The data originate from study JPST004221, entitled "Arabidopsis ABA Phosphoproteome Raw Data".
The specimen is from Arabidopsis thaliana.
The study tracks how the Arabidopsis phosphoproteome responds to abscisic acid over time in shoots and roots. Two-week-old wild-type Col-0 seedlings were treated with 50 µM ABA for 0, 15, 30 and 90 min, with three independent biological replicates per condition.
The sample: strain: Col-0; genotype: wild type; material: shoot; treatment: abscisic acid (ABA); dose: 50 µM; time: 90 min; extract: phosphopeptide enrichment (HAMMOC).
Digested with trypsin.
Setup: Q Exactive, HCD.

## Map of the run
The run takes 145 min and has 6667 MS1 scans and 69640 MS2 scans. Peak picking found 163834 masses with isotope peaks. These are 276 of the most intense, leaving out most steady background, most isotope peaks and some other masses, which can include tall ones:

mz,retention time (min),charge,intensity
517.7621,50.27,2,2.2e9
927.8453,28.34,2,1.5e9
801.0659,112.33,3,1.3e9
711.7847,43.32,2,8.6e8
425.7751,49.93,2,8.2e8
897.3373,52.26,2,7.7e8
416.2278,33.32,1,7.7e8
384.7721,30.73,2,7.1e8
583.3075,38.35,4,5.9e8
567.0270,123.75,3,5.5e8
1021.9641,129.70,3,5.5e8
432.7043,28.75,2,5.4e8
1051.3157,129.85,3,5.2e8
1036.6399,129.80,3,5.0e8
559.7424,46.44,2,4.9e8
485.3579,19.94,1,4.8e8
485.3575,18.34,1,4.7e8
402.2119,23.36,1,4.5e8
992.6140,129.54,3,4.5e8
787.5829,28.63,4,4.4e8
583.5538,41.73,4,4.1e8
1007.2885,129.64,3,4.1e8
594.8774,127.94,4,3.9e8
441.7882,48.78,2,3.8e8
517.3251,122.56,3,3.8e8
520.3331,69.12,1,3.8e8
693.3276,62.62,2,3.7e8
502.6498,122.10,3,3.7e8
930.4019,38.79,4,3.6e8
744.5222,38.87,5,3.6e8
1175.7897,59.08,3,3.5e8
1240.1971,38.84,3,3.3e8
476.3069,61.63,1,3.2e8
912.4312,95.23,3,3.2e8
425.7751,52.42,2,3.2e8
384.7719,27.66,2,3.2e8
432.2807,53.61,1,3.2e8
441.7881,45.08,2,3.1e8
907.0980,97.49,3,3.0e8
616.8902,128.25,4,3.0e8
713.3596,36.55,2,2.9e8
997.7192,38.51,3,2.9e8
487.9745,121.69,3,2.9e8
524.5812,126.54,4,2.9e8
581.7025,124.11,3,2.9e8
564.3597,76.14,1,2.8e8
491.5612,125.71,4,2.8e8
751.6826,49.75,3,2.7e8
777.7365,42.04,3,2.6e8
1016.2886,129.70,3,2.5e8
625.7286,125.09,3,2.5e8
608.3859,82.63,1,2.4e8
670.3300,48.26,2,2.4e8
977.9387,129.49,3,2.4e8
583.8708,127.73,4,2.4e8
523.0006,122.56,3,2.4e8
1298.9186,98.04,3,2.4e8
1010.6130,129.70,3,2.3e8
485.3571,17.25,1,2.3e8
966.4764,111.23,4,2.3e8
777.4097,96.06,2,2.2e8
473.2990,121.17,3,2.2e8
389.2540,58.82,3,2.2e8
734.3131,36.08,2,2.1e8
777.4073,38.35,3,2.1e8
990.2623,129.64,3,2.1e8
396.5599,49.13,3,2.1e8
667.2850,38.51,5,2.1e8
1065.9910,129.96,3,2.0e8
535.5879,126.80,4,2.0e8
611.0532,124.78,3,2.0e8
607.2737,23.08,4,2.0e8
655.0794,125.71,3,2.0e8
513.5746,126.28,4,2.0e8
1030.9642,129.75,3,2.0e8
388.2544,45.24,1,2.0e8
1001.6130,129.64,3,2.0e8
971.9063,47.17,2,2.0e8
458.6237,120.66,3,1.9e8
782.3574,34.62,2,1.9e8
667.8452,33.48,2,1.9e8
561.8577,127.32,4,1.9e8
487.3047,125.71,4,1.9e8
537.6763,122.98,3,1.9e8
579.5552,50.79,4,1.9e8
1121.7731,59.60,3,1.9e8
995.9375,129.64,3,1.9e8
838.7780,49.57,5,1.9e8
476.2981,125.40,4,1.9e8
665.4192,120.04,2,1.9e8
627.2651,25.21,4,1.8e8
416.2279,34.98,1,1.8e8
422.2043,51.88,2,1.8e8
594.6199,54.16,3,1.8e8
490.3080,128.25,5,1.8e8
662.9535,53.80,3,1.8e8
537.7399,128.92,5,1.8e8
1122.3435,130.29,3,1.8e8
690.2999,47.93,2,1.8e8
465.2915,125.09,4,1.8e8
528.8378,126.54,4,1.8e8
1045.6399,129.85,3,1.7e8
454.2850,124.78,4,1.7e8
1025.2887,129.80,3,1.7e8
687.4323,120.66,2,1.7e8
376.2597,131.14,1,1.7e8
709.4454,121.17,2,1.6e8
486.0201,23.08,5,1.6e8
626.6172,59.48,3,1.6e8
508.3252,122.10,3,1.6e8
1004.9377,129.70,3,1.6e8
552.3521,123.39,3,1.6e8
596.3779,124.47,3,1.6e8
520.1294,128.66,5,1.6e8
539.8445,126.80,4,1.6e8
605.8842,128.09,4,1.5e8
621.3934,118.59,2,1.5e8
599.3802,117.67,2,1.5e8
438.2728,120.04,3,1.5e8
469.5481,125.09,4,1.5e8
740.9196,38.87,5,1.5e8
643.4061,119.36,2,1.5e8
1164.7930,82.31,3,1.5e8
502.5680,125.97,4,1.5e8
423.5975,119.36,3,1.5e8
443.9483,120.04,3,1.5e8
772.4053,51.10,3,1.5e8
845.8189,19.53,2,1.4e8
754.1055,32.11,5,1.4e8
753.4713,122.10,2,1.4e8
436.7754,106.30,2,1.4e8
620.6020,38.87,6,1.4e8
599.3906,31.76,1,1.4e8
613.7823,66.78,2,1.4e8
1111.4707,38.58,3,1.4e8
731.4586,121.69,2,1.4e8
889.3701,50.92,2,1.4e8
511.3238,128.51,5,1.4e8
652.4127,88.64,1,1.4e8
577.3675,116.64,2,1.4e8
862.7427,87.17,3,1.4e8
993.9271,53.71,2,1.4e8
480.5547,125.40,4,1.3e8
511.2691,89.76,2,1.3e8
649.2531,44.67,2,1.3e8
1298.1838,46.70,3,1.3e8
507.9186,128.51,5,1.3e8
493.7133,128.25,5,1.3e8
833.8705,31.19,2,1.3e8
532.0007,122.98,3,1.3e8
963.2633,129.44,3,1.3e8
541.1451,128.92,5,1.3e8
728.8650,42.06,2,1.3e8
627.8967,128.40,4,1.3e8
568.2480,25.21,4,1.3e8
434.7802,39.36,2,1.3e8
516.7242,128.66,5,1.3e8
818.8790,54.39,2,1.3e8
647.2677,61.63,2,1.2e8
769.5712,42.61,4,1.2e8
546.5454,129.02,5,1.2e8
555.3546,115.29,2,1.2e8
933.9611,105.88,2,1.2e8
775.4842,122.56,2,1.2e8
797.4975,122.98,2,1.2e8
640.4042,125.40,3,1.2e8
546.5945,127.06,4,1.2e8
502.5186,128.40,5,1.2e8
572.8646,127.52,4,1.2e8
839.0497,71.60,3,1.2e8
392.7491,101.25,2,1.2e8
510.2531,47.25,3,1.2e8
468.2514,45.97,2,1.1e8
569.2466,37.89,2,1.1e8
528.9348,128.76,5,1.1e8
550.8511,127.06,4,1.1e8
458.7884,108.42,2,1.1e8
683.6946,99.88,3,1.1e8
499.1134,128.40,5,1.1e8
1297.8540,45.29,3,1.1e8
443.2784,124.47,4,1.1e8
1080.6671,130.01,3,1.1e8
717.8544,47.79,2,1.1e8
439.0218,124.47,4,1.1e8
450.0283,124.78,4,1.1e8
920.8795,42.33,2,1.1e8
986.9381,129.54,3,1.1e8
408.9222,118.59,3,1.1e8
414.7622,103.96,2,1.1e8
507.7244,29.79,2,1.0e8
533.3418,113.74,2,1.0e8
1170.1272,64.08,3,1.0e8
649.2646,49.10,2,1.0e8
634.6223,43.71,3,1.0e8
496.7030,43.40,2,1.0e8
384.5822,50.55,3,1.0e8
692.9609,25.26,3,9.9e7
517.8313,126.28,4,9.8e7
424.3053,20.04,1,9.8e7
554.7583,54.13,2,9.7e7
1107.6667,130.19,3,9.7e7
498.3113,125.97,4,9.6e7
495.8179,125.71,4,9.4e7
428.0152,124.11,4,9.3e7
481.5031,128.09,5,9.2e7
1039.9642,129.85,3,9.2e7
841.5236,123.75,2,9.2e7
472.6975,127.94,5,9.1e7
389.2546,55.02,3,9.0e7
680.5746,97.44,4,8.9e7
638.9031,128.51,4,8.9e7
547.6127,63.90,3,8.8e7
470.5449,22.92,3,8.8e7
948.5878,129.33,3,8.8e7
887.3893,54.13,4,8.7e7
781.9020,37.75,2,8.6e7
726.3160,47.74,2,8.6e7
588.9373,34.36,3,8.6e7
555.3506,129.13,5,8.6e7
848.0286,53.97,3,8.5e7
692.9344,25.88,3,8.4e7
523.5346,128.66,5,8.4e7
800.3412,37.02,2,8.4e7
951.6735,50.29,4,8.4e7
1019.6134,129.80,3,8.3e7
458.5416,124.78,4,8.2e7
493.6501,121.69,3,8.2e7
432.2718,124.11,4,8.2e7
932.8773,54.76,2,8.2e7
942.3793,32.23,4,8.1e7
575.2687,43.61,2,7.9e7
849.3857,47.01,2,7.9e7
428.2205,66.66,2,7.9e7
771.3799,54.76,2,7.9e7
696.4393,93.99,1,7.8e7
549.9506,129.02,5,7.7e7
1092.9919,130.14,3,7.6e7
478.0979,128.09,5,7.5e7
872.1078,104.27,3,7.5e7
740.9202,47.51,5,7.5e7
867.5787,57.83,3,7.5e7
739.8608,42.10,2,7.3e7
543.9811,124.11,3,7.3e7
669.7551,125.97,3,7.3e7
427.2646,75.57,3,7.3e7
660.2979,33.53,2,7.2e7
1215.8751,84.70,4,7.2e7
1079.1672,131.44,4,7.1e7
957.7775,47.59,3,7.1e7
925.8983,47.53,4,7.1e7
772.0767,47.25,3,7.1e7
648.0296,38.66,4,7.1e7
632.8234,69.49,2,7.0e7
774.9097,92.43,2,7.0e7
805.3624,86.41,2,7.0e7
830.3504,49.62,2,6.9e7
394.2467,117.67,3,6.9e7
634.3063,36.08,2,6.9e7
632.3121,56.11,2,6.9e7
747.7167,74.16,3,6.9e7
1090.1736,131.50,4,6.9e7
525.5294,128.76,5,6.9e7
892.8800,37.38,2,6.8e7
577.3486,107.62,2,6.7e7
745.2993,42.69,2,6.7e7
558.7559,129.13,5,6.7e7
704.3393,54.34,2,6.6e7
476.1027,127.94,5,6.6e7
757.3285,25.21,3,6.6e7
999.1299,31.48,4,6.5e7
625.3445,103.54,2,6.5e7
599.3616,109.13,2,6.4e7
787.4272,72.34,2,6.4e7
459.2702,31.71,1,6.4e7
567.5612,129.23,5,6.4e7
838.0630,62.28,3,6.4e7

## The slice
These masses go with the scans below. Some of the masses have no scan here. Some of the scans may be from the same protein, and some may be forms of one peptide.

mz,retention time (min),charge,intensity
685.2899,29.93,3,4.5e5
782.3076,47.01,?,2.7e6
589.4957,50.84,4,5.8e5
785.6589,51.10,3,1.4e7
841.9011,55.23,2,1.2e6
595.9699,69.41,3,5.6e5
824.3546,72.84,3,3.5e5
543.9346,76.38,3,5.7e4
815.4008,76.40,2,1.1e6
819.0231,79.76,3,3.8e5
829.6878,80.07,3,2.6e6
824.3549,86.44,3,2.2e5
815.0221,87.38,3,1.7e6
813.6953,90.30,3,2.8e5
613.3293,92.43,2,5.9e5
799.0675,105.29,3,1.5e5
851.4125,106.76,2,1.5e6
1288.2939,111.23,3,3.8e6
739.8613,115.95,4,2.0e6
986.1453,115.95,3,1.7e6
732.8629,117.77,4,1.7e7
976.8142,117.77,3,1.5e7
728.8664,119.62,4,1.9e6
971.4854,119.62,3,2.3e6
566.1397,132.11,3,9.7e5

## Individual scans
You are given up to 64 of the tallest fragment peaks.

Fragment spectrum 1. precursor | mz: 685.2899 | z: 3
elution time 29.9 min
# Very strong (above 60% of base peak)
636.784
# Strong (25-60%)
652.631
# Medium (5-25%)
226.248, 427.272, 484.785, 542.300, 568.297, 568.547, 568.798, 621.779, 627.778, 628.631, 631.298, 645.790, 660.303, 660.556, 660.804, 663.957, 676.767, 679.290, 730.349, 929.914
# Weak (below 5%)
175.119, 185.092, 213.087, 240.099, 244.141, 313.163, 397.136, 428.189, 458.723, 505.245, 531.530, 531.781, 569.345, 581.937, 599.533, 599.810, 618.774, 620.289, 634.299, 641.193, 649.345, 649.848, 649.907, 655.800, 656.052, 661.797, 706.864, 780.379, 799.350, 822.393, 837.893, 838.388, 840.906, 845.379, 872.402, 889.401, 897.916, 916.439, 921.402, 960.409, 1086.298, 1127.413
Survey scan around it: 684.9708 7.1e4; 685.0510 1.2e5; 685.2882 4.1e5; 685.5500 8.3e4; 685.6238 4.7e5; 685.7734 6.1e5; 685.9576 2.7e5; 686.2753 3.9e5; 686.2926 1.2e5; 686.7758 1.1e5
Match: PDS[+79.9663]DM[+15.9949]DVDDDRKPIPSR
Posterior probability: 0.99
Source protein: Histone deacetylase 19 (HDA19, O22446)
Peak annotations:
175.119 → y1
569.345 → y5
427.272 → y7^2
484.785 → y8^2
542.300 → y9^2
599.810 → y10^2
649.345 → y11^2
706.864 → y12^2
780.379 → y13^2
837.893 → y14^2
213.087 → b2
1086.298 → b9
244.141 → y2-H2O
872.402 → y15-H3PO4^2
929.914 → y16-H3PO4^2
397.136 → b4-H3PO4
799.350 → b14-H3PO4^2
185.092 → a2
652.631 → precursor-H3PO4^3
663.957 → precursor-CH4SO^3
679.290 → precursor-H2O^3
649.848 → y11^2 M+1
838.388 → y14^2 M+1

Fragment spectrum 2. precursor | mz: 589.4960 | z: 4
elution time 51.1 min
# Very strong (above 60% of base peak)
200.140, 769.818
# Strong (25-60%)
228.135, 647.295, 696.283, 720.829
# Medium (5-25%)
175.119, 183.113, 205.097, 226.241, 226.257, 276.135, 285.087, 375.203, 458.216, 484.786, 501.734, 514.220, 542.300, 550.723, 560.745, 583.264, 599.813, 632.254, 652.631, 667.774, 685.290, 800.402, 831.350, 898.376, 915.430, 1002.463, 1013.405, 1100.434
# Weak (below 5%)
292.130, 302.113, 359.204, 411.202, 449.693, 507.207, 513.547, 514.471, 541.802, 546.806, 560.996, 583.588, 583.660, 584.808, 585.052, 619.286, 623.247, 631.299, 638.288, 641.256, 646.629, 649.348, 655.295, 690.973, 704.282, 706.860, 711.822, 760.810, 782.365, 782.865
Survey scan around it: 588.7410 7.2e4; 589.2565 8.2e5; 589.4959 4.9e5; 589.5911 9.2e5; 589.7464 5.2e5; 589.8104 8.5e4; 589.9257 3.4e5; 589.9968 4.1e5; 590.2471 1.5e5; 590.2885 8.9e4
Relative to scan 1, the neutral mass is about 301.11 Da heavier. Recurring here: scan 1's y1, y8^2, y9^2, y10^2, y11^2 and y12^2.
Match: WDPDS[+79.9663]DM[+15.9949]DVDDDRKPIPSR
Posterior probability: 0.90
Source protein: Histone deacetylase 19 (HDA19, O22446)
Peak annotations:
175.119 → y1
359.204 → y3
484.786 → y8^2
542.300 → y9^2
599.813 → y10^2
649.348 → y11^2
706.860 → y12^2
685.290 → y17^3
514.220 → y17^4
302.113 → b2
228.135 → y4-NH3^2
514.471 → y17^4 M+1

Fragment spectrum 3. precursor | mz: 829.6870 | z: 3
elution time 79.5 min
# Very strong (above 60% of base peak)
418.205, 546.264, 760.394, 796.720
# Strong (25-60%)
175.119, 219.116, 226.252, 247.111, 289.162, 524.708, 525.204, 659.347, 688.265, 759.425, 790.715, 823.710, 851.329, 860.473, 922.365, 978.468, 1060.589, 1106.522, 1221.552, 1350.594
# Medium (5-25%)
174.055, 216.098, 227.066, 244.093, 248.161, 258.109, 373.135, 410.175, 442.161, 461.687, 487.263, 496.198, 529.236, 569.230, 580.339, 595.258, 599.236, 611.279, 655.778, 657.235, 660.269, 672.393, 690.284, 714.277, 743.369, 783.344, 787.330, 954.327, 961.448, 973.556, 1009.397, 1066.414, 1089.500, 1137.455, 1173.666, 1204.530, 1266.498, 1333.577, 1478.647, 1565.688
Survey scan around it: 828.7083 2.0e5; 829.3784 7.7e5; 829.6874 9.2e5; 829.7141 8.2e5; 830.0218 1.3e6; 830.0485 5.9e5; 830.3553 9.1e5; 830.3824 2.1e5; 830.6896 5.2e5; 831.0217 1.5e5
Match: M[+15.9949]VYDYYASGAEDQW[+31.9898]TLQENR
Posterior probability: 0.90
Source protein: Glycolate oxidase 1 (GLO1, Q9LRR9) (or a close relative)
Peak annotations:
175.119 → y1
289.162 → y2
418.205 → y3
546.264 → y4
659.347 → y5
760.394 → y6
978.468 → y7
1106.522 → y8
1221.552 → y9
611.279 → y9^2
1350.594 → y10
1478.647 → y12
1565.688 → y13
783.344 → y13^2
247.111 → b2
410.175 → b3
525.204 → b4
688.265 → b5
851.329 → b6
922.365 → b7
1009.397 → b8
1066.414 → b9
1137.455 → b10
1266.498 → b11
529.236 → y4-NH3
743.369 → y6-NH3
1089.500 → y8-NH3
1204.530 → y9-NH3
1333.577 → y10-NH3
787.330 → b6-CH4SO
219.116 → a2
660.269 → a5
216.098 → ASG internal
244.093 → DQ internal
258.109 → QE internal
373.135 → EDQ internal
442.161 → YDY internal

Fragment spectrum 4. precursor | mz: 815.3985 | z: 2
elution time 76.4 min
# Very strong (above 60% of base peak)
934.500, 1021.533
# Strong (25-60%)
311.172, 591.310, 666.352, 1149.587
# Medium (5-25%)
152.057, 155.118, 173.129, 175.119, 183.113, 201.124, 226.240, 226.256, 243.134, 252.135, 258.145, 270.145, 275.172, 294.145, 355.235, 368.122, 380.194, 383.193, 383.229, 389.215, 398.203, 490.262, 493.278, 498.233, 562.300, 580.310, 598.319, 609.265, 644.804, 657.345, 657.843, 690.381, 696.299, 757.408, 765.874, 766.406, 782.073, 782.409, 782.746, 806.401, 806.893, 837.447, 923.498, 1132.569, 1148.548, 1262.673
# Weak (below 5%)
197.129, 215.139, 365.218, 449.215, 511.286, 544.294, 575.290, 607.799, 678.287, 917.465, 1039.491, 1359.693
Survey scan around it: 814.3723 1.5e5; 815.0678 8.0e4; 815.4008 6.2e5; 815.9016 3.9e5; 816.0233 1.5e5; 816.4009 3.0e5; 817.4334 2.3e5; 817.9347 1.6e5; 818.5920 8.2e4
Match: LSS[+79.9663]LQSPFVTTNQK
Posterior probability: 0.90
Lower-ranked matches: LS[+79.9663]SLQSPFVTTNQK (0.05)
Source protein: Transmembrane protein (At2g35470, A0A178VR18)
Peak annotations (first sequence):
275.172 → y2
389.215 → y3
490.262 → y4
591.310 → y5
690.381 → y6
837.447 → y7
934.500 → y8
1021.533 → y9
1149.587 → y10
1262.673 → y11
201.124 → b2
368.122 → b3
609.265 → b5
696.299 → b6
1039.491 → b9
258.145 → y2-NH3
917.465 → y8-NH3
1132.569 → y10-NH3
666.352 → y12-H3PO4^2
183.113 → b2-H2O
270.145 → b3-H3PO4
383.229 → b4-H3PO4
511.286 → b5-H3PO4
598.319 → b6-H3PO4
678.287 → b6-H2O
173.129 → a2
766.406 → precursor-H3PO4^2
806.401 → precursor-H2O^2
806.893 → precursor-NH3^2

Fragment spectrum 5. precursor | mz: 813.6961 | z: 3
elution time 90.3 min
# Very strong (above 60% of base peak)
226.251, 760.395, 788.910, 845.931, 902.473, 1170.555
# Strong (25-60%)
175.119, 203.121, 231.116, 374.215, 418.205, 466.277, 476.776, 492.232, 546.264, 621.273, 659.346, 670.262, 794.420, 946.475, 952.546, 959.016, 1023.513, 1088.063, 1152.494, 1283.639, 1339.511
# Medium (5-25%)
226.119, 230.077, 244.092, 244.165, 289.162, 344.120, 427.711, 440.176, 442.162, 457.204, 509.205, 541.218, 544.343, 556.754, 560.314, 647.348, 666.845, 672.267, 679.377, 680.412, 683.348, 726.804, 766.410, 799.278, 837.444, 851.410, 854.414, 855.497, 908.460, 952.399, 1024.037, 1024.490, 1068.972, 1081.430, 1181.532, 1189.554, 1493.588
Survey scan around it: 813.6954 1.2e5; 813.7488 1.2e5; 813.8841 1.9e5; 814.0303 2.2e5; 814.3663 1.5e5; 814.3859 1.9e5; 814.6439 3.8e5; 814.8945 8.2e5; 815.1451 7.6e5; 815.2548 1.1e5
Against scan 3, the neutral mass is about 47.97 Da lighter. Recurring here: that scan's y1, y2, y3, y4, y5 and y6.
Match: MVYDYYASGAEDQWTLQENR
Posterior probability: 0.90
Source protein: Glycolate oxidase 1 (GLO1, Q9LRR9) (or a close relative)
Peak annotations:
175.119 → y1
289.162 → y2
418.205 → y3
546.264 → y4
659.346 → y5
760.395 → y6
946.475 → y7
1189.554 → y9
231.116 → b2
509.205 → b4
672.267 → b5
1493.588 → b13
203.121 → a2
442.162 → YDY internal

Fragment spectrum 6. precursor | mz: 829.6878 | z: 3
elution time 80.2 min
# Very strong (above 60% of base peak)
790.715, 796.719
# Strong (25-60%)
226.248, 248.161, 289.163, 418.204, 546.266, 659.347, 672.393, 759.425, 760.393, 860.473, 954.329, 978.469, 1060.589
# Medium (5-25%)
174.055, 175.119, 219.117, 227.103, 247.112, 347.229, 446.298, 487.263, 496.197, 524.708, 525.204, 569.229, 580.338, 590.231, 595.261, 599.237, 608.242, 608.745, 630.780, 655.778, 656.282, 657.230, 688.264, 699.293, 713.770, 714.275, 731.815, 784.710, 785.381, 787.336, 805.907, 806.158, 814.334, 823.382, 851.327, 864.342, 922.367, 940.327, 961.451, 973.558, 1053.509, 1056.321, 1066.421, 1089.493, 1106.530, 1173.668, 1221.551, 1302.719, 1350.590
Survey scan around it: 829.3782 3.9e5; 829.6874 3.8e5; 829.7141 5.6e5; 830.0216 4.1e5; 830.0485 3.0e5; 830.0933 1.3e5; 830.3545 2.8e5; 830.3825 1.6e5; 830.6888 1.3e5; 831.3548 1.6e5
Same precursor as scan 3. Shared peaks include scan 3's y3, y4, y5, y6, y7, y8, y9 and y10.
Match: M[+15.9949]VYDYYASGAEDQW[+31.9898]TLQENR
Posterior probability: 0.90
Source protein: Glycolate oxidase 1 (GLO1, Q9LRR9) (or a close relative)
Peak annotations:
175.119 → y1
289.163 → y2
418.204 → y3
546.266 → y4
659.347 → y5
760.393 → y6
978.469 → y7
1106.530 → y8
1221.551 → y9
1350.590 → y10
247.112 → b2
525.204 → b4
688.264 → b5
851.327 → b6
922.367 → b7
1066.421 → b9
961.451 → y7-NH3
1089.493 → y8-NH3
787.336 → b6-CH4SO
219.117 → a2

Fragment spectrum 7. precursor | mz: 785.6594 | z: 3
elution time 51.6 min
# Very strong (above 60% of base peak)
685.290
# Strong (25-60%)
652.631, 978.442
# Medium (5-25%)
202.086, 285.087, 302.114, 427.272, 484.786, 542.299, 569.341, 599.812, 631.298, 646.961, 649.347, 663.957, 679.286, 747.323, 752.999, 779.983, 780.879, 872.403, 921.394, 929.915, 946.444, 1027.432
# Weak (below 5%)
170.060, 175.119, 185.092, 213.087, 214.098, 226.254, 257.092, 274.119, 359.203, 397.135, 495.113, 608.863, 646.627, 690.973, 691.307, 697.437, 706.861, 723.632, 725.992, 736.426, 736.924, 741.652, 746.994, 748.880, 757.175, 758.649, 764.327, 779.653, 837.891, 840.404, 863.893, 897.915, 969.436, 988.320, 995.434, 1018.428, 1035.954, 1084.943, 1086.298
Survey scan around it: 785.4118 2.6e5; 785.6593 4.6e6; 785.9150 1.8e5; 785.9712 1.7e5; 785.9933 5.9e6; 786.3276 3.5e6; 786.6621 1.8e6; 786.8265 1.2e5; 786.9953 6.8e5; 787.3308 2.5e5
Same neutral mass as scan 2, at another charge. Shared peaks include that scan's y1, y3, y8^2, y9^2, y10^2, y11^2, y12^2 and y17^3.
Match: WDPDS[+79.9663]DM[+15.9949]DVDDDRKPIPSR
Posterior probability: 0.99
Source protein: Histone deacetylase 19 (HDA19, O22446)
Peak annotations:
175.119 → y1
359.203 → y3
569.341 → y5
697.437 → y6
427.272 → y7^2
484.786 → y8^2
542.299 → y9^2
599.812 → y10^2
649.347 → y11^2
706.861 → y12^2
837.891 → y14^2
921.394 → y15^2
1027.432 → y17^2
685.290 → y17^3
1084.943 → y18^2
723.632 → y18^3
302.114 → b2
872.403 → y15-H3PO4^2
929.915 → y16-H3PO4^2
978.442 → y17-H3PO4^2
995.434 → y17-CH4SO^2
1018.428 → y17-H2O^2
1035.954 → y18-H3PO4^2
274.119 → a2
752.999 → precursor-H3PO4^3
764.327 → precursor-CH4SO^3
779.653 → precursor-H2O^3
779.983 → precursor-NH3^3
495.113 → DPDS[+79.9663] internal
757.175 → PDS[+79.9663]DM[+15.9949]D internal

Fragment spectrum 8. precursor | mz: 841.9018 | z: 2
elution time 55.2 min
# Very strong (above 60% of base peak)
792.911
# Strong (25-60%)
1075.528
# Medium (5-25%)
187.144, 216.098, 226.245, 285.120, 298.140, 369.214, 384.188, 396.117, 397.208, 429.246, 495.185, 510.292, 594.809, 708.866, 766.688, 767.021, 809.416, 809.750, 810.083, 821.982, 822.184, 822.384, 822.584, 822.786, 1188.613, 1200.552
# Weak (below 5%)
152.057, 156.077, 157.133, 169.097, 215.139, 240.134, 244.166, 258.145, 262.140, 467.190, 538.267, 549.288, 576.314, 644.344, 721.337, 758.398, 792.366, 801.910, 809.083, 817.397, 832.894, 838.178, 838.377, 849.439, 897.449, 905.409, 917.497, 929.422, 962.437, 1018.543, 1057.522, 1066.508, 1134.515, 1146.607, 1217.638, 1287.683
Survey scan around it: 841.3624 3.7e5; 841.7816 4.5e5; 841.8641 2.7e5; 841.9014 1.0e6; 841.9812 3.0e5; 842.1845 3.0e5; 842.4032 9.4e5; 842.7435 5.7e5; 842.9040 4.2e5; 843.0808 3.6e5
Match: S[+79.9663]VEVLPEKGDSSLDK
Posterior probability: 0.99
Source protein: Uncharacterized protein At4g10930 (At4g10930, Q8L7I1)
Peak annotations:
262.140 → y2
549.288 → y5
721.337 → y7
849.439 → y8
1075.528 → y10
538.267 → y10^2
1188.613 → y11
594.809 → y11^2
1287.683 → y12
644.344 → y12^2
708.866 → y13^2
758.398 → y14^2
396.117 → b3
495.185 → b4
1134.515 → b10
1057.522 → y10-H2O
169.097 → b2-H3PO4
298.140 → b3-H3PO4
397.208 → b4-H3PO4
510.292 → b5-H3PO4
467.190 → a4
792.911 → precursor-H3PO4^2
832.894 → precursor-H2O^2
240.134 → EK-H2O internal
258.145 → EK internal

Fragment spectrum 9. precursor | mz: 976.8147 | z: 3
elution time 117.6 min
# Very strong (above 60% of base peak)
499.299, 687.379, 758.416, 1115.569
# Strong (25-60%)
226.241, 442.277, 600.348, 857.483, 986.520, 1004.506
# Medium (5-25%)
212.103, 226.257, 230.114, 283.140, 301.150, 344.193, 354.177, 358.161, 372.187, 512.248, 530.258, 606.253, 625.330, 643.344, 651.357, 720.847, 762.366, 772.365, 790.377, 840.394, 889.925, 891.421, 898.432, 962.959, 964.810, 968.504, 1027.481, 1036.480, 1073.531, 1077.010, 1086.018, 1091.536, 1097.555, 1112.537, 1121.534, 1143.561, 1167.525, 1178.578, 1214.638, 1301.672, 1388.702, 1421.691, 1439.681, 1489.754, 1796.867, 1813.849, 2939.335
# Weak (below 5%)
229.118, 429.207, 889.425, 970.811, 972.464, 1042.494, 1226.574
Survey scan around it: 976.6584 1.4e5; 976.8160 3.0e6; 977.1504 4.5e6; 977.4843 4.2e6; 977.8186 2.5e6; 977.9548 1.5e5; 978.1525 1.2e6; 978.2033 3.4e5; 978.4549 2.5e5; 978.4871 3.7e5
Match: AASAAGTIM[+15.9949]TLSSW[+3.9949]ATSSVEEVASTGPGIR
Posterior probability: 0.85
Lower-ranked matches: something else (0.15)
Source protein: Glycolate oxidase 1 (GLO1, Q9LRR9) (or a close relative)
Peak annotations:
442.277 → y4
499.299 → y5
600.348 → y6
687.379 → y7
344.193 → y7^2
758.416 → y8
857.483 → y9
986.520 → y10
1115.569 → y11
1214.638 → y12
1301.672 → y13
1388.702 → y14
1489.754 → y15
962.959 → y19^2
1143.561 → y22^2
230.114 → b3
301.150 → b4
372.187 → b5
429.207 → b6
530.258 → b7
643.344 → b8
790.377 → b9
891.421 → b10
1004.506 → b11
1091.536 → b12
1178.578 → b13
1439.681 → b15
1813.849 → b19
968.504 → y10-H2O
1097.555 → y11-H2O
212.103 → b3-H2O
283.140 → b4-H2O
354.177 → b5-H2O
512.248 → b7-H2O
625.330 → b8-H2O
772.365 → b9-H2O
1073.531 → b12-H2O
1421.691 → b15-H2O
970.811 → precursor-H2O^3
229.118 → VE internal
358.161 → VEE internal

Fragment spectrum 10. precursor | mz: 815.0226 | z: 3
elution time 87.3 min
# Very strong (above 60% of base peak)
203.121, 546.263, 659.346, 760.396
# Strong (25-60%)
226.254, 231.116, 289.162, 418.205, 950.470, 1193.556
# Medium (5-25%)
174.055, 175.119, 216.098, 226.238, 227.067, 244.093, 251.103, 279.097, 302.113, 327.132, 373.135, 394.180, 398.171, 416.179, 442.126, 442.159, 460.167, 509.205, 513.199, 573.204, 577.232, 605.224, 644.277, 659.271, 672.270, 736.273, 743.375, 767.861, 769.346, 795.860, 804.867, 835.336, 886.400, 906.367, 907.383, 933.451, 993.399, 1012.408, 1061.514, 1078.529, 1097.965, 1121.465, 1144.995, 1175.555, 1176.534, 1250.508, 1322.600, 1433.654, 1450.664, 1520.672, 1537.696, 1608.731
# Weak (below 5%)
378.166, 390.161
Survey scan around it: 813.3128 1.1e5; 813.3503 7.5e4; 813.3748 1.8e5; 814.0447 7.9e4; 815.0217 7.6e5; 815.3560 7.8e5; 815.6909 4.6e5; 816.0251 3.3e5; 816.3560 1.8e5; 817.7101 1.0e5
Relative to scan 5, the neutral mass is about 3.98 Da heavier. Recurring here: scan 5's b4, b5, y1, y2, y3, y4, y5 and y6. Shifted by that mass: that scan's y7 to 950.470, y9 to 1193.556.
Match: MVYDYYASGAEDQW[+3.9949]TLQENR
Posterior probability: 0.90
Source protein: Glycolate oxidase 1 (GLO1, Q9LRR9) (or a close relative)
Peak annotations:
175.119 → y1
289.162 → y2
418.205 → y3
546.263 → y4
659.346 → y5
760.396 → y6
950.470 → y7
1078.529 → y8
1193.556 → y9
1322.600 → y10
1450.664 → y12
1537.696 → y13
769.346 → y13^2
1608.731 → y14
804.867 → y14^2
886.400 → y15^2
231.116 → b2
394.180 → b3
509.205 → b4
672.270 → b5
835.336 → b6
906.367 → b7
993.399 → b8
1121.465 → b10
1250.508 → b11
743.375 → y6-NH3
933.451 → y7-NH3
1061.514 → y8-NH3
1175.555 → y9-H2O
1176.534 → y9-NH3
1520.672 → y13-NH3
795.860 → y14-H2O^2
1097.965 → y18-H2O^2
203.121 → a2
644.277 → a5
216.098 → ASG internal
244.093 → DQ internal
251.103 → YD-CO internal
279.097 → YD internal
327.132 → YY internal
373.135 → EDQ internal
378.166 → VYD internal
398.171 → YYA internal
442.159 → YDY internal
513.199 → DYYA internal
605.224 → YDYY internal

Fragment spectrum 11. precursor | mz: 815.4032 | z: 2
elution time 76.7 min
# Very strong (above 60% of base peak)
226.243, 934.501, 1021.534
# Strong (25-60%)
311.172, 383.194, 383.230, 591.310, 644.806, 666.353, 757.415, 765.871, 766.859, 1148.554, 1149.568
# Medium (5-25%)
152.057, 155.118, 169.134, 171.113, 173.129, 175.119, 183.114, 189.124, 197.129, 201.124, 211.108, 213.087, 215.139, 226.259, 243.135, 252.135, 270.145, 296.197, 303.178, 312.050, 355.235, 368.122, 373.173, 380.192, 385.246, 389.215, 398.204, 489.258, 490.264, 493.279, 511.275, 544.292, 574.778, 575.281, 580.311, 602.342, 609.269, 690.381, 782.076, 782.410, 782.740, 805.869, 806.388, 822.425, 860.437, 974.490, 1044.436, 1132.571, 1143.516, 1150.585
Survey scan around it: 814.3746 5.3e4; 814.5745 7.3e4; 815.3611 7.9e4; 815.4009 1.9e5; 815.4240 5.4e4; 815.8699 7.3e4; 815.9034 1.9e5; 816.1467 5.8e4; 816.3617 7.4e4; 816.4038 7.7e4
Same precursor as scan 4 and at about the same time. Recurring here: that scan's b3, b5, y3, y4, y5, y6, y8 and y9.
Match: LSS[+79.9663]LQSPFVTTNQK
Posterior probability: 0.98
Source protein: Transmembrane protein (At2g35470, A0A178VR18)
Peak annotations:
389.215 → y3
490.264 → y4
591.310 → y5
690.381 → y6
934.501 → y8
1021.534 → y9
511.275 → y9^2
201.124 → b2
368.122 → b3
609.269 → b5
1132.571 → y10-NH3
666.353 → y12-H3PO4^2
183.114 → b2-H2O
270.145 → b3-H3PO4
383.230 → b4-H3PO4
173.129 → a2
806.388 → precursor-H2O^2

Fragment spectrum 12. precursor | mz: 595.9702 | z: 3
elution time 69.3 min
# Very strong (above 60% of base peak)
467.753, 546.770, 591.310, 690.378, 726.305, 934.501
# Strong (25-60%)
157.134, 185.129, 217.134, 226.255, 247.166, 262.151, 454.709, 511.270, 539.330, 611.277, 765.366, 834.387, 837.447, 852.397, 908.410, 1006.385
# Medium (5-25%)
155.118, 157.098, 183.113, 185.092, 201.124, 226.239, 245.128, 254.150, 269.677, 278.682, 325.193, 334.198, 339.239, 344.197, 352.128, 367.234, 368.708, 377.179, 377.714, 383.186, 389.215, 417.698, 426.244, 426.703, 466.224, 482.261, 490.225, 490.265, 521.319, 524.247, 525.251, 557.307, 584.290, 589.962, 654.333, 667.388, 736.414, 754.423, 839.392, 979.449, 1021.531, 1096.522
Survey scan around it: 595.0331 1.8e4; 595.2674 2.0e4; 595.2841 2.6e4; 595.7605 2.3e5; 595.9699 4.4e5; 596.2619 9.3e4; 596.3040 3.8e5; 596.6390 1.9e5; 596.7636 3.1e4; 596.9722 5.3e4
Against scan 11, the neutral mass is about 156.10 Da heavier. Recurring here: scan 11's y3, y4, y5, y6, y8, y9 and y9^2. Shifted by that mass: that scan's b5 to 765.366 (b6 here).
Match: RLSS[+79.9663]LQSPFVTTNQK
Posterior probability: 0.65
Lower-ranked matches: RLS[+79.9663]SLQSPFVTTNQK (0.35)
Source protein: Transmembrane protein (At2g35470, A0A178VR18)
Peak annotations (first sequence):
389.215 → y3
490.265 → y4
591.310 → y5
690.378 → y6
837.447 → y7
934.501 → y8
467.753 → y8^2
1021.531 → y9
511.270 → y9^2
765.366 → b6
383.186 → b6^2
852.397 → b7
426.703 → b7^2
1096.522 → b9
426.244 → b4-H3PO4
539.330 → b5-H3PO4
667.388 → b6-H3PO4
334.198 → b6-H3PO4^2
754.423 → b7-H3PO4
834.387 → b7-H2O
377.714 → b7-H3PO4^2
417.698 → b7-H2O^2
466.224 → b8-H2O^2
589.962 → precursor-H2O^3
157.098 → SP-CO internal
183.113 → LS-H2O internal
185.092 → SP internal
201.124 → LS internal
217.134 → PF-CO internal
245.128 → PF internal
344.197 → PFV internal

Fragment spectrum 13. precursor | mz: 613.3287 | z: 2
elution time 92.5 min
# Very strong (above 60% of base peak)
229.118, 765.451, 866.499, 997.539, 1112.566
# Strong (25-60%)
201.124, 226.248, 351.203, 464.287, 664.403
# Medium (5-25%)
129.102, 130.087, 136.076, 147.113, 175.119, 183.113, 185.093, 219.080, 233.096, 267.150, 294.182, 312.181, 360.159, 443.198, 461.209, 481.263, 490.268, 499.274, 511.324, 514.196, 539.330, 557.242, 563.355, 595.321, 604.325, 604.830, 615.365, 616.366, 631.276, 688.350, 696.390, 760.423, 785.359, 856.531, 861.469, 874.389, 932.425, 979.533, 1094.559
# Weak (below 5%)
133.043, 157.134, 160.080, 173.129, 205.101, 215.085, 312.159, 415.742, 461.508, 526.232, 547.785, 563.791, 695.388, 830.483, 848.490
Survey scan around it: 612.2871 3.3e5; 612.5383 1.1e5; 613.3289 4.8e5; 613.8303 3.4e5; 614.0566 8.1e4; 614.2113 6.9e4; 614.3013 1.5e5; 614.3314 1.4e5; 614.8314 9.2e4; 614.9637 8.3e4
Match: IDMTTTVLGFK
Posterior probability: 0.99
Source protein: Glycolate oxidase 1 (GLO1, Q9LRR9)
Peak annotations:
147.113 → y1
294.182 → y2
351.203 → y3
464.287 → y4
563.355 → y5
664.403 → y6
765.451 → y7
866.499 → y8
997.539 → y9
499.274 → y9^2
1112.566 → y10
229.118 → b2
360.159 → b3
461.209 → b4
129.102 → y1-H2O
130.087 → y1-NH3
848.490 → y8-H2O
979.533 → y9-H2O
490.268 → y9-H2O^2
1094.559 → y10-H2O
547.785 → y10-H2O^2
443.198 → b4-H2O
201.124 → a2
604.325 → precursor-H2O^2
205.101 → MT-CO internal
215.085 → MT-H2O internal
233.096 → MT internal
604.830 → precursor-H2O^2 M+1

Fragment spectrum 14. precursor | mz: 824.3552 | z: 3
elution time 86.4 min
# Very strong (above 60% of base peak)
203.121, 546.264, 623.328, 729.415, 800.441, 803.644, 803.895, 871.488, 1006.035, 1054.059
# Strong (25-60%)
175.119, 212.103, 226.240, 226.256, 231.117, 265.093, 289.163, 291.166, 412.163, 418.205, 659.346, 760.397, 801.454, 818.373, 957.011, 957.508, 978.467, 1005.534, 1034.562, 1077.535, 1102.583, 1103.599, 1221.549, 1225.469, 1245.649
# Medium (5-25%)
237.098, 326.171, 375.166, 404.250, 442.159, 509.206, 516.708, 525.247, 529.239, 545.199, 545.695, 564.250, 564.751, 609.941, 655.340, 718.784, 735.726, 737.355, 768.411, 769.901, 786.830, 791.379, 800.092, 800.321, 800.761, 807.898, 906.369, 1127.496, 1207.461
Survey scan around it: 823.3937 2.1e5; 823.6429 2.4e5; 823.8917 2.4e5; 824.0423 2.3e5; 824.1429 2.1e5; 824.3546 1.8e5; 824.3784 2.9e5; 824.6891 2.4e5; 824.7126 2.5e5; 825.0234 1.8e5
Against scan 3, the neutral mass is about 16.00 Da lighter. The peaks in common include scan 3's y1, y2, y3, y4, y5, y6, y7 and y9. Shifted by that mass: that scan's b2 to 231.117, b4 to 509.206, b7 to 906.369.
Match: MVYDYYASGAEDQW[+31.9898]TLQENR
Posterior probability: 0.90
Source protein: Glycolate oxidase 1 (GLO1, Q9LRR9) (or a close relative)
Peak annotations:
175.119 → y1
289.163 → y2
418.205 → y3
546.264 → y4
659.346 → y5
760.397 → y6
978.467 → y7
1221.549 → y9
231.117 → b2
509.206 → b4
906.369 → b7
529.239 → y4-NH3
203.121 → a2
442.159 → YDY internal

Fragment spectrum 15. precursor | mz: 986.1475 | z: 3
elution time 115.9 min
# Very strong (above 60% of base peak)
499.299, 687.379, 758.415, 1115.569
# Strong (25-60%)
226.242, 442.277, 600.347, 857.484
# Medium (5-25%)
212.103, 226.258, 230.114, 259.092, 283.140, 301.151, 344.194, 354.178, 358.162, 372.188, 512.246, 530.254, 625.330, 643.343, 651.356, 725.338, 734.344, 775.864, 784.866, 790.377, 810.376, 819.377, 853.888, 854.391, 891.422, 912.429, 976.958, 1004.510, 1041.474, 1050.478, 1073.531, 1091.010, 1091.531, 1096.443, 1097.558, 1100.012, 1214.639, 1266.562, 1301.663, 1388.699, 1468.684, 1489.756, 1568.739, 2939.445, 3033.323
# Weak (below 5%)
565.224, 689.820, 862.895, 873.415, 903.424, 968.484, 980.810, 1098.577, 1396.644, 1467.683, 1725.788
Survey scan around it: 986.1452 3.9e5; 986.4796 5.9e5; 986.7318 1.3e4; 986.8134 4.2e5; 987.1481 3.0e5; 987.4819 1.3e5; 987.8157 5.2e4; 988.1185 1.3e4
Relative to scan 9, the neutral mass is about 28.00 Da heavier. Shared peaks include scan 9's y7^2, y8, y9, y11, y12, y13, y14 and y15. Shifted by that mass, divided by the ion's charge: scan 9's b15 to 1467.683, y19^2 to 976.958.
Match: AASAAGTIM[+15.9949]TLSSW[+31.9898]ATSSVEEVASTGPGIR
Posterior probability: 0.85
Lower-ranked matches: something else (0.15)
Source protein: Glycolate oxidase 1 (GLO1, Q9LRR9) (or a close relative)
Peak annotations:
442.277 → y4
499.299 → y5
600.347 → y6
687.379 → y7
344.194 → y7^2
758.415 → y8
857.484 → y9
1115.569 → y11
1214.639 → y12
1301.663 → y13
1388.699 → y14
1489.756 → y15
976.958 → y19^2
230.114 → b3
301.151 → b4
372.188 → b5
530.254 → b7
643.343 → b8
790.377 → b9
891.422 → b10
1004.510 → b11
1091.531 → b12
1396.644 → b14
1467.683 → b15
1568.739 → b16
1097.558 → y11-H2O
212.103 → b3-H2O
283.140 → b4-H2O
354.178 → b5-H2O
512.246 → b7-H2O
625.330 → b8-H2O
873.415 → b10-H2O
1073.531 → b12-H2O
259.092 → EE internal
358.162 → VEE internal
1468.684 → b15 M+1

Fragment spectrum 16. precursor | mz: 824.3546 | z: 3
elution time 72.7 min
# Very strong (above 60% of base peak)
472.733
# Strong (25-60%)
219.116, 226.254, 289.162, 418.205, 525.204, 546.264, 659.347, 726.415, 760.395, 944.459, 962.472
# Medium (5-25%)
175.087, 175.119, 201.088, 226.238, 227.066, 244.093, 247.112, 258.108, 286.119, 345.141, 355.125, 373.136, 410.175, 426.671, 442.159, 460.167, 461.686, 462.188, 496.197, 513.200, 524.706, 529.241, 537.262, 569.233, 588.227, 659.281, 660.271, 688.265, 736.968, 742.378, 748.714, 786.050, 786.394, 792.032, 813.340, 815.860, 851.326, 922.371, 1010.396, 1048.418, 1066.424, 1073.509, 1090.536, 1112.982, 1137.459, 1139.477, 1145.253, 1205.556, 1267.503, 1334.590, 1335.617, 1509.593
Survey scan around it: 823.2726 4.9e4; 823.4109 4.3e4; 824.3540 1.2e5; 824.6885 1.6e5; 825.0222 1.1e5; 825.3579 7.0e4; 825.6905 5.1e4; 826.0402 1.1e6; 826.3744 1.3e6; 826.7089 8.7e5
Relative to scan 3, the neutral mass is about 16.00 Da lighter. The peaks in common include that scan's b9, b10, y1, y2, y3, y4, y5 and y6. Moved by the same mass: scan 3's y7 to 962.472, y8 to 1090.536, y9 to 1205.556, y10 to 1334.590.
Match: M[+15.9949]VYDYYASGAEDQW[+15.9949]TLQENR
Posterior probability: 0.90
Source protein: Glycolate oxidase 1 (GLO1, Q9LRR9) (or a close relative)
Peak annotations:
175.119 → y1
289.162 → y2
418.205 → y3
546.264 → y4
659.347 → y5
760.395 → y6
962.472 → y7
1090.536 → y8
1205.556 → y9
1334.590 → y10
1112.982 → y18^2
247.112 → b2
410.175 → b3
525.204 → b4
688.265 → b5
851.326 → b6
922.371 → b7
1066.424 → b9
1137.459 → b10
1509.593 → b13
529.241 → y4-NH3
742.378 → y6-H2O
944.459 → y7-H2O
472.733 → y7-H2O^2
1073.509 → y8-NH3
1048.418 → b9-H2O
219.116 → a2
660.271 → a5
201.088 → AE internal
244.093 → DQ internal
258.108 → QE internal
345.141 → SGAE internal
355.125 → EDQ-H2O internal
373.136 → EDQ internal
442.159 → YDY internal
513.200 → DYYA internal

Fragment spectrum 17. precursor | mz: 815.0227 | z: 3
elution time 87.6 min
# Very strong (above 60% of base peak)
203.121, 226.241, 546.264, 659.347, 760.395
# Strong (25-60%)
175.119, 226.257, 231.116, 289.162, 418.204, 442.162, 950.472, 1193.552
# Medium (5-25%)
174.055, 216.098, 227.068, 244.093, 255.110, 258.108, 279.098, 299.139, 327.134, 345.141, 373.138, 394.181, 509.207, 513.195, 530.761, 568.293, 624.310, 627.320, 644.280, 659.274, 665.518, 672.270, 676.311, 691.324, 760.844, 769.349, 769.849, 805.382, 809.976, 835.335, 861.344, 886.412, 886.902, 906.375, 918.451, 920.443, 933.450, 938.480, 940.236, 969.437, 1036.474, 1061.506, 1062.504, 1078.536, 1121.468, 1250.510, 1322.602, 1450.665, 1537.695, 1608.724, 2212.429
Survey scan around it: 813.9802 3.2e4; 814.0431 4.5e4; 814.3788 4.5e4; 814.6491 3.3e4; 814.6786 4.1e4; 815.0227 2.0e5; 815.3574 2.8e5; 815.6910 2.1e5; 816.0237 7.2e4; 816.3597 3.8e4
The same precursor as scan 10 and at about the same time. Recurring here: scan 10's y8, y9, y10, y12, y13, y13^2, y14 and y15^2.
Match: MVYDYYASGAEDQW[+3.9949]TLQENR
Posterior probability: 0.90
Source protein: Glycolate oxidase 1 (GLO1, Q9LRR9) (or a close relative)
Peak annotations:
175.119 → y1
289.162 → y2
418.204 → y3
546.264 → y4
659.347 → y5
760.395 → y6
950.472 → y7
1078.536 → y8
1193.552 → y9
1322.602 → y10
1450.665 → y12
1537.695 → y13
769.349 → y13^2
1608.724 → y14
886.412 → y15^2
231.116 → b2
394.181 → b3
509.207 → b4
672.270 → b5
835.335 → b6
906.375 → b7
1121.468 → b10
1250.510 → b11
933.450 → y7-NH3
1061.506 → y8-NH3
530.761 → y8-H2O^2
760.844 → y13-NH3^2
203.121 → a2
644.280 → a5
216.098 → ASG internal
244.093 → DQ internal
258.108 → QE internal
279.098 → YD internal
299.139 → YY-CO internal
327.134 → YY internal
345.141 → SGAE internal
373.138 → EDQ internal
442.162 → YDY internal
513.195 → DYYA internal
769.849 → y13^2 M+1
1062.504 → y8-NH3 M+1

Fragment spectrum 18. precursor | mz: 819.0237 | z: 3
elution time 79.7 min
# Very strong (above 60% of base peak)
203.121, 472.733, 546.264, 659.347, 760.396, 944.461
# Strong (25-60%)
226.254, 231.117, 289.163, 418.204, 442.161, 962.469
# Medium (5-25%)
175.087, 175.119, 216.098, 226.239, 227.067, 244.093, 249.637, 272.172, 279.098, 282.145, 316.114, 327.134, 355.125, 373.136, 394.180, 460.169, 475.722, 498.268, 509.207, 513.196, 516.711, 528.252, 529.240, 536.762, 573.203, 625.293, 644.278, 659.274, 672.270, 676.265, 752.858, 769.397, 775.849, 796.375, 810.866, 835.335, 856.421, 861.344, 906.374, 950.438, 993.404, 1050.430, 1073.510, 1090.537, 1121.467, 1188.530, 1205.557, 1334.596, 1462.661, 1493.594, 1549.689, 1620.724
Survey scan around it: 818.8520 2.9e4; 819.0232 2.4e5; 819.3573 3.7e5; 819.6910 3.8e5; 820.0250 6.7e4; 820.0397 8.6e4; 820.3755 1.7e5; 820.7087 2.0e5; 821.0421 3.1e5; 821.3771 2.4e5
Relative to scan 16, this peptide measures about 15.99 Da lighter. The peaks in common include scan 16's y3, y4, y5, y6, y7, y8, y9 and y10. Shifted by that mass: that scan's b2 to 231.117, b3 to 394.180, b4 to 509.207, b5 to 672.270, b6 to 835.335.
Match: MVYDYYASGAEDQW[+15.9949]TLQENR
Posterior probability: 0.90
Source protein: Glycolate oxidase 1 (GLO1, Q9LRR9) (or a close relative)
Peak annotations:
175.119 → y1
289.163 → y2
418.204 → y3
546.264 → y4
659.347 → y5
760.396 → y6
962.469 → y7
1090.537 → y8
1205.557 → y9
1334.596 → y10
1462.661 → y12
1549.689 → y13
1620.724 → y14
810.866 → y14^2
231.117 → b2
394.180 → b3
509.207 → b4
672.270 → b5
835.335 → b6
906.374 → b7
993.404 → b8
1050.430 → b9
1121.467 → b10
1493.594 → b13
528.252 → y4-H2O
529.240 → y4-NH3
944.461 → y7-H2O
472.733 → y7-H2O^2
1073.510 → y8-NH3
536.762 → y8-H2O^2
1188.530 → y9-NH3
203.121 → a2
644.278 → a5
216.098 → ASG internal
244.093 → DQ internal
279.098 → YD internal
316.114 → AED internal
327.134 → YY internal
355.125 → EDQ-H2O internal
373.136 → EDQ internal
442.161 → YDY internal
513.196 → DYYA internal

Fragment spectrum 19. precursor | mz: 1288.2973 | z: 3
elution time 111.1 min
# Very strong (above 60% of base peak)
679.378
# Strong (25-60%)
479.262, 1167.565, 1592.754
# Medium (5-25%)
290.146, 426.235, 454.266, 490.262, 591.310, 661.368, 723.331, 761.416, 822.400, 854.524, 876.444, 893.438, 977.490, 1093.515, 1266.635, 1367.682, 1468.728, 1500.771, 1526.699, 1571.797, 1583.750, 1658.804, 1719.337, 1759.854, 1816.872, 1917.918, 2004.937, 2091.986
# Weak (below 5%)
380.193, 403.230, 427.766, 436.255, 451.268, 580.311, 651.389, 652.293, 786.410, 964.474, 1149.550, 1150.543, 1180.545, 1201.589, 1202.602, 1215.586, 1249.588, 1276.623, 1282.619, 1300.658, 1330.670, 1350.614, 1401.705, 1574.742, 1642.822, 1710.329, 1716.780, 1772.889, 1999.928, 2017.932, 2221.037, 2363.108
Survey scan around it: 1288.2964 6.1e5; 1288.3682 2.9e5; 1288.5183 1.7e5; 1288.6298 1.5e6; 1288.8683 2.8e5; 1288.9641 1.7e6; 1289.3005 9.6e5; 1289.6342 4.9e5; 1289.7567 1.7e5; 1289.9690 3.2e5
Match: none found

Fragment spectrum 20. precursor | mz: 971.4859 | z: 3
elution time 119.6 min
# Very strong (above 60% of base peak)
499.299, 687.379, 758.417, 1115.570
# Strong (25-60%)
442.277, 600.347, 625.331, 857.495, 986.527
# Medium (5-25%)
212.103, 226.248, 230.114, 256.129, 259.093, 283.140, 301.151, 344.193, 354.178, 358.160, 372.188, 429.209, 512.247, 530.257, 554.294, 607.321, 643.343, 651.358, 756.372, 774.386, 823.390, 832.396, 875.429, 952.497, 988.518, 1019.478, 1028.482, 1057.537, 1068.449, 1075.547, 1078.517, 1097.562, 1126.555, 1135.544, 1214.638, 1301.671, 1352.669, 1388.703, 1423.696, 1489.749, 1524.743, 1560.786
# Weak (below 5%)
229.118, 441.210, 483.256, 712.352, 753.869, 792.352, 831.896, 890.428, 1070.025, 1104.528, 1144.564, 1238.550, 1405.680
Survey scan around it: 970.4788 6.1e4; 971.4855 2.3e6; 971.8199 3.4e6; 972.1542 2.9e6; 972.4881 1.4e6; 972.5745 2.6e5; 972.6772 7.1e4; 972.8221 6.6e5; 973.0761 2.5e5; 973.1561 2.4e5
Against scan 9, this peptide measures about 15.99 Da lighter. Shared peaks include scan 9's y7^2, y8, y10, y11, y12, y13, y14 and y15. Moved by the same mass: that scan's b9 to 774.386, b10 to 875.429, b11 to 988.518, b12 to 1075.547, b15 to 1423.696.
Match: AASAAGTIMTLSSW[+3.9949]ATSSVEEVASTGPGIR
Posterior probability: 0.90
Source protein: Glycolate oxidase 1 (GLO1, Q9LRR9) (or a close relative)
Peak annotations:
442.277 → y4
499.299 → y5
600.347 → y6
687.379 → y7
344.193 → y7^2
758.417 → y8
986.527 → y10
1115.570 → y11
1214.638 → y12
1301.671 → y13
1388.703 → y14
1489.749 → y15
1560.786 → y16
1070.025 → y21^2
1135.544 → y22^2
230.114 → b3
301.151 → b4
372.188 → b5
429.209 → b6
530.257 → b7
643.343 → b8
774.386 → b9
875.429 → b10
988.518 → b11
1075.547 → b12
1423.696 → b15
1524.743 → b16
1097.562 → y11-H2O
1126.555 → y22-H2O^2
212.103 → b3-H2O
283.140 → b4-H2O
354.178 → b5-H2O
512.247 → b7-H2O
625.331 → b8-H2O
756.372 → b9-H2O
1057.537 → b12-H2O
1144.564 → b13-H2O
1405.680 → b15-H2O
229.118 → VE internal
256.129 → TGP internal
259.093 → EE internal
358.160 → VEE internal

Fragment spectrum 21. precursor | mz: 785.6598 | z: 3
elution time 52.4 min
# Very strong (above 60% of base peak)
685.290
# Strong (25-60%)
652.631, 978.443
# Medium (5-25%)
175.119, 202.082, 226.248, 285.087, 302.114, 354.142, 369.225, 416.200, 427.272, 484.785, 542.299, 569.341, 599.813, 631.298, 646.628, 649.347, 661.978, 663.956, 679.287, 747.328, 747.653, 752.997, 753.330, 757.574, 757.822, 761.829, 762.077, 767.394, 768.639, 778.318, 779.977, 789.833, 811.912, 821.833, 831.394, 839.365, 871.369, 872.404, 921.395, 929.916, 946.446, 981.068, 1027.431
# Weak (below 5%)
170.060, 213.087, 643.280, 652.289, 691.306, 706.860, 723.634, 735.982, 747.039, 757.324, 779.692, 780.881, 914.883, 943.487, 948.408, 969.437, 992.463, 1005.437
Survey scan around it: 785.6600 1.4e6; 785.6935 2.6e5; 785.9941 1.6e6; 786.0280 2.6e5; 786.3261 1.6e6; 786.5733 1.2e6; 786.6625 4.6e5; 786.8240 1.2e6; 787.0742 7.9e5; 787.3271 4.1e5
Same precursor as scan 7. The peaks in common include scan 7's y9^2, y10^2, y11^2, y12^2, y15^2, y17^2, y17^3 and y18^3.
Match: WDPDS[+79.9663]DM[+15.9949]DVDDDRKPIPSR
Posterior probability: 0.99
Source protein: Histone deacetylase 19 (HDA19, O22446)
Peak annotations:
175.119 → y1
569.341 → y5
427.272 → y7^2
484.785 → y8^2
542.299 → y9^2
599.813 → y10^2
649.347 → y11^2
706.860 → y12^2
921.395 → y15^2
1027.431 → y17^2
685.290 → y17^3
723.634 → y18^3
302.114 → b2
872.404 → y15-H3PO4^2
929.916 → y16-H3PO4^2
978.443 → y17-H3PO4^2
752.997 → precursor-H3PO4^3
779.977 → precursor-NH3^3
753.330 → precursor-H3PO4^3 M+1

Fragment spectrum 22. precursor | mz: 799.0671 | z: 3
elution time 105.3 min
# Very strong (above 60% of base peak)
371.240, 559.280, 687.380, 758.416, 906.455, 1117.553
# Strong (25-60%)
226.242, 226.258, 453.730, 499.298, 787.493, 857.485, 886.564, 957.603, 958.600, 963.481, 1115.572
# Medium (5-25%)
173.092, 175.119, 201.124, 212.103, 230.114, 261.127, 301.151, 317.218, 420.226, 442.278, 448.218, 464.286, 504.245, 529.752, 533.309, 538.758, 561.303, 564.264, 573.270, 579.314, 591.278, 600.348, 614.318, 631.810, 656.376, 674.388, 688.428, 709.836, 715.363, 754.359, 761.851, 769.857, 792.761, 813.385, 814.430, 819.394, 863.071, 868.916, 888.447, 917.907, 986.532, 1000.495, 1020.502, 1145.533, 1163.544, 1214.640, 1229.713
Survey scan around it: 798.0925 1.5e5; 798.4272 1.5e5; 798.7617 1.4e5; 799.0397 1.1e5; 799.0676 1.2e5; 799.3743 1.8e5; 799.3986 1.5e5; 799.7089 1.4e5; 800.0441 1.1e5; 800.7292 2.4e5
Compared with scan 9, the neutral mass is about 533.24 Da lighter. Recurring here: that scan's y5, y6, y7, y8, y9, y10, y11 and y12.
Match: IM[+15.9949]TLSSWATSSVEEVASTGPGIR
Posterior probability: 0.99
Source protein: Glycolate oxidase 1 (GLO1, Q9LRR9) (or a close relative)
Peak annotations:
175.119 → y1
442.278 → y4
499.298 → y5
600.348 → y6
687.380 → y7
758.416 → y8
857.485 → y9
986.532 → y10
1115.572 → y11
1214.640 → y12
261.127 → b2
1117.553 → b11-CH4SO
1163.544 → b11-H2O
212.103 → GPG internal

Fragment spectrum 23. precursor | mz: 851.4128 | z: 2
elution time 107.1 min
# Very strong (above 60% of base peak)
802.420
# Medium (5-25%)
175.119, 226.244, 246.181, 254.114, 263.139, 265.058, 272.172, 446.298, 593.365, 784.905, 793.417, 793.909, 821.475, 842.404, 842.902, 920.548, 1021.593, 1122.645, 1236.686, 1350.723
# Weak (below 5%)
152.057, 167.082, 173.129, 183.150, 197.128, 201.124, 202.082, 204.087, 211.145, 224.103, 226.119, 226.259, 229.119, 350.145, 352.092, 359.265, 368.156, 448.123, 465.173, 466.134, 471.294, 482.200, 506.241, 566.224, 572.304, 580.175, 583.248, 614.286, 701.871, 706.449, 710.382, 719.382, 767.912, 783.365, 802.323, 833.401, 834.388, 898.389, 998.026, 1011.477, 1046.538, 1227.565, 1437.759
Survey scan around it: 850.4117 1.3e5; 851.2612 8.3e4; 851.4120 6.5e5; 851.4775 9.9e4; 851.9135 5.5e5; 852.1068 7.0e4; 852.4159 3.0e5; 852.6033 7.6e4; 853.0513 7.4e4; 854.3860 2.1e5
Match: S[+79.9663]PSNNTTVDIFSIVK
Posterior probability: 0.99
Source protein: Uncharacterized protein At4g10930 (At4g10930, Q8L7I1)
Peak annotations:
246.181 → y2
359.265 → y3
446.298 → y4
593.365 → y5
706.449 → y6
821.475 → y7
920.548 → y8
1021.593 → y9
1122.645 → y10
1236.686 → y11
1350.723 → y12
1437.759 → y13
719.382 → y13^2
767.912 → y14^2
265.058 → b2
352.092 → b3
466.134 → b4
580.175 → b5
710.382 → y13-H2O^2
167.082 → b2-H3PO4
254.114 → b3-H3PO4
368.156 → b4-H3PO4
448.123 → b4-H2O
482.200 → b5-H3PO4
583.248 → b6-H3PO4
783.365 → b8-H3PO4
898.389 → b9-H3PO4
1011.477 → b10-H3PO4
802.420 → precursor-H3PO4^2
842.404 → precursor-H2O^2
842.902 → precursor-NH3^2
173.129 → TV-CO internal
201.124 → TV internal
202.082 → SN internal
229.119 → DI internal

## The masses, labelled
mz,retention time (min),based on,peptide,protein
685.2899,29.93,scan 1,PDS[+79.9663]DM[+15.9949]DVDDDRKPIPSR,HDA19
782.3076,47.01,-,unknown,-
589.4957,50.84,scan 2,WDPDS[+79.9663]DM[+15.9949]DVDDDRKPIPSR,HDA19
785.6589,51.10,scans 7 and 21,WDPDS[+79.9663]DM[+15.9949]DVDDDRKPIPSR,HDA19
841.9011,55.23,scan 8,S[+79.9663]VEVLPEKGDSSLDK,At4g10930
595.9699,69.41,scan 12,RLSS[+79.9663]LQSPFVTTNQK (site uncertain),Transmembrane protein (A0A178VR18)
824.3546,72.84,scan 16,M[+15.9949]VYDYYASGAEDQW[+15.9949]TLQENR,GLO1 (or a close relative)
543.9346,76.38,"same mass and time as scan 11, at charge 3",LSS[+79.9663]LQSPFVTTNQK,Transmembrane protein (A0A178VR18)
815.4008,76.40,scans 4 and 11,LSS[+79.9663]LQSPFVTTNQK,Transmembrane protein (A0A178VR18)
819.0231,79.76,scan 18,MVYDYYASGAEDQW[+15.9949]TLQENR,GLO1 (or a close relative)
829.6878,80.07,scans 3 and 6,M[+15.9949]VYDYYASGAEDQW[+31.9898]TLQENR,GLO1 (or a close relative)
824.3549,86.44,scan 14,MVYDYYASGAEDQW[+31.9898]TLQENR,GLO1 (or a close relative)
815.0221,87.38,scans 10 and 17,MVYDYYASGAEDQW[+3.9949]TLQENR,GLO1 (or a close relative)
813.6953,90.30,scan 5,MVYDYYASGAEDQWTLQENR,GLO1 (or a close relative)
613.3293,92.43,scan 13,IDMTTTVLGFK,GLO1
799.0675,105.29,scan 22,IM[+15.9949]TLSSWATSSVEEVASTGPGIR,GLO1 (or a close relative)
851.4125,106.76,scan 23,S[+79.9663]PSNNTTVDIFSIVK,At4g10930
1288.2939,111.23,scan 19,unknown,-
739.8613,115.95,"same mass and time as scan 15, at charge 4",AASAAGTIM[+15.9949]TLSSW[+31.9898]ATSSVEEVASTGPGIR,GLO1 (or a close relative)
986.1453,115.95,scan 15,AASAAGTIM[+15.9949]TLSSW[+31.9898]ATSSVEEVASTGPGIR,GLO1 (or a close relative)
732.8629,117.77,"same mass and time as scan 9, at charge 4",AASAAGTIM[+15.9949]TLSSW[+3.9949]ATSSVEEVASTGPGIR,GLO1 (or a close relative)
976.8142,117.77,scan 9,AASAAGTIM[+15.9949]TLSSW[+3.9949]ATSSVEEVASTGPGIR,GLO1 (or a close relative)
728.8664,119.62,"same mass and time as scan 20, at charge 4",AASAAGTIMTLSSW[+3.9949]ATSSVEEVASTGPGIR,GLO1 (or a close relative)
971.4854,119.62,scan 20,AASAAGTIMTLSSW[+3.9949]ATSSVEEVASTGPGIR,GLO1 (or a close relative)
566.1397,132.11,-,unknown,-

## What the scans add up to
- Scans 1, 2, 7 and 21: 2 peptides of Histone deacetylase 19 (HDA19, O22446). These scans cover residues 412-430 of its 501 residues.
- Scans 3, 5, 6, 9, 10, 13, 14, 15, 16, 17, 18, 20 and 22: 4 peptides of Glycolate oxidase 1 (GLO1, Q9LRR9). These scans cover residues 20-39, 58-68 and 95-124 of its 367 residues. 3 of the peptides could also come from a close relative.
- Scans 4, 11 and 12: 2 peptides of Transmembrane protein (At2g35470, A0A178VR18). These scans cover residues 57-71 of its 167 residues.
- Scans 8 and 23: 2 peptides of Uncharacterized protein At4g10930 (At4g10930, Q8L7I1). These scans cover residues 207-221 and 675-689 of its 984 residues.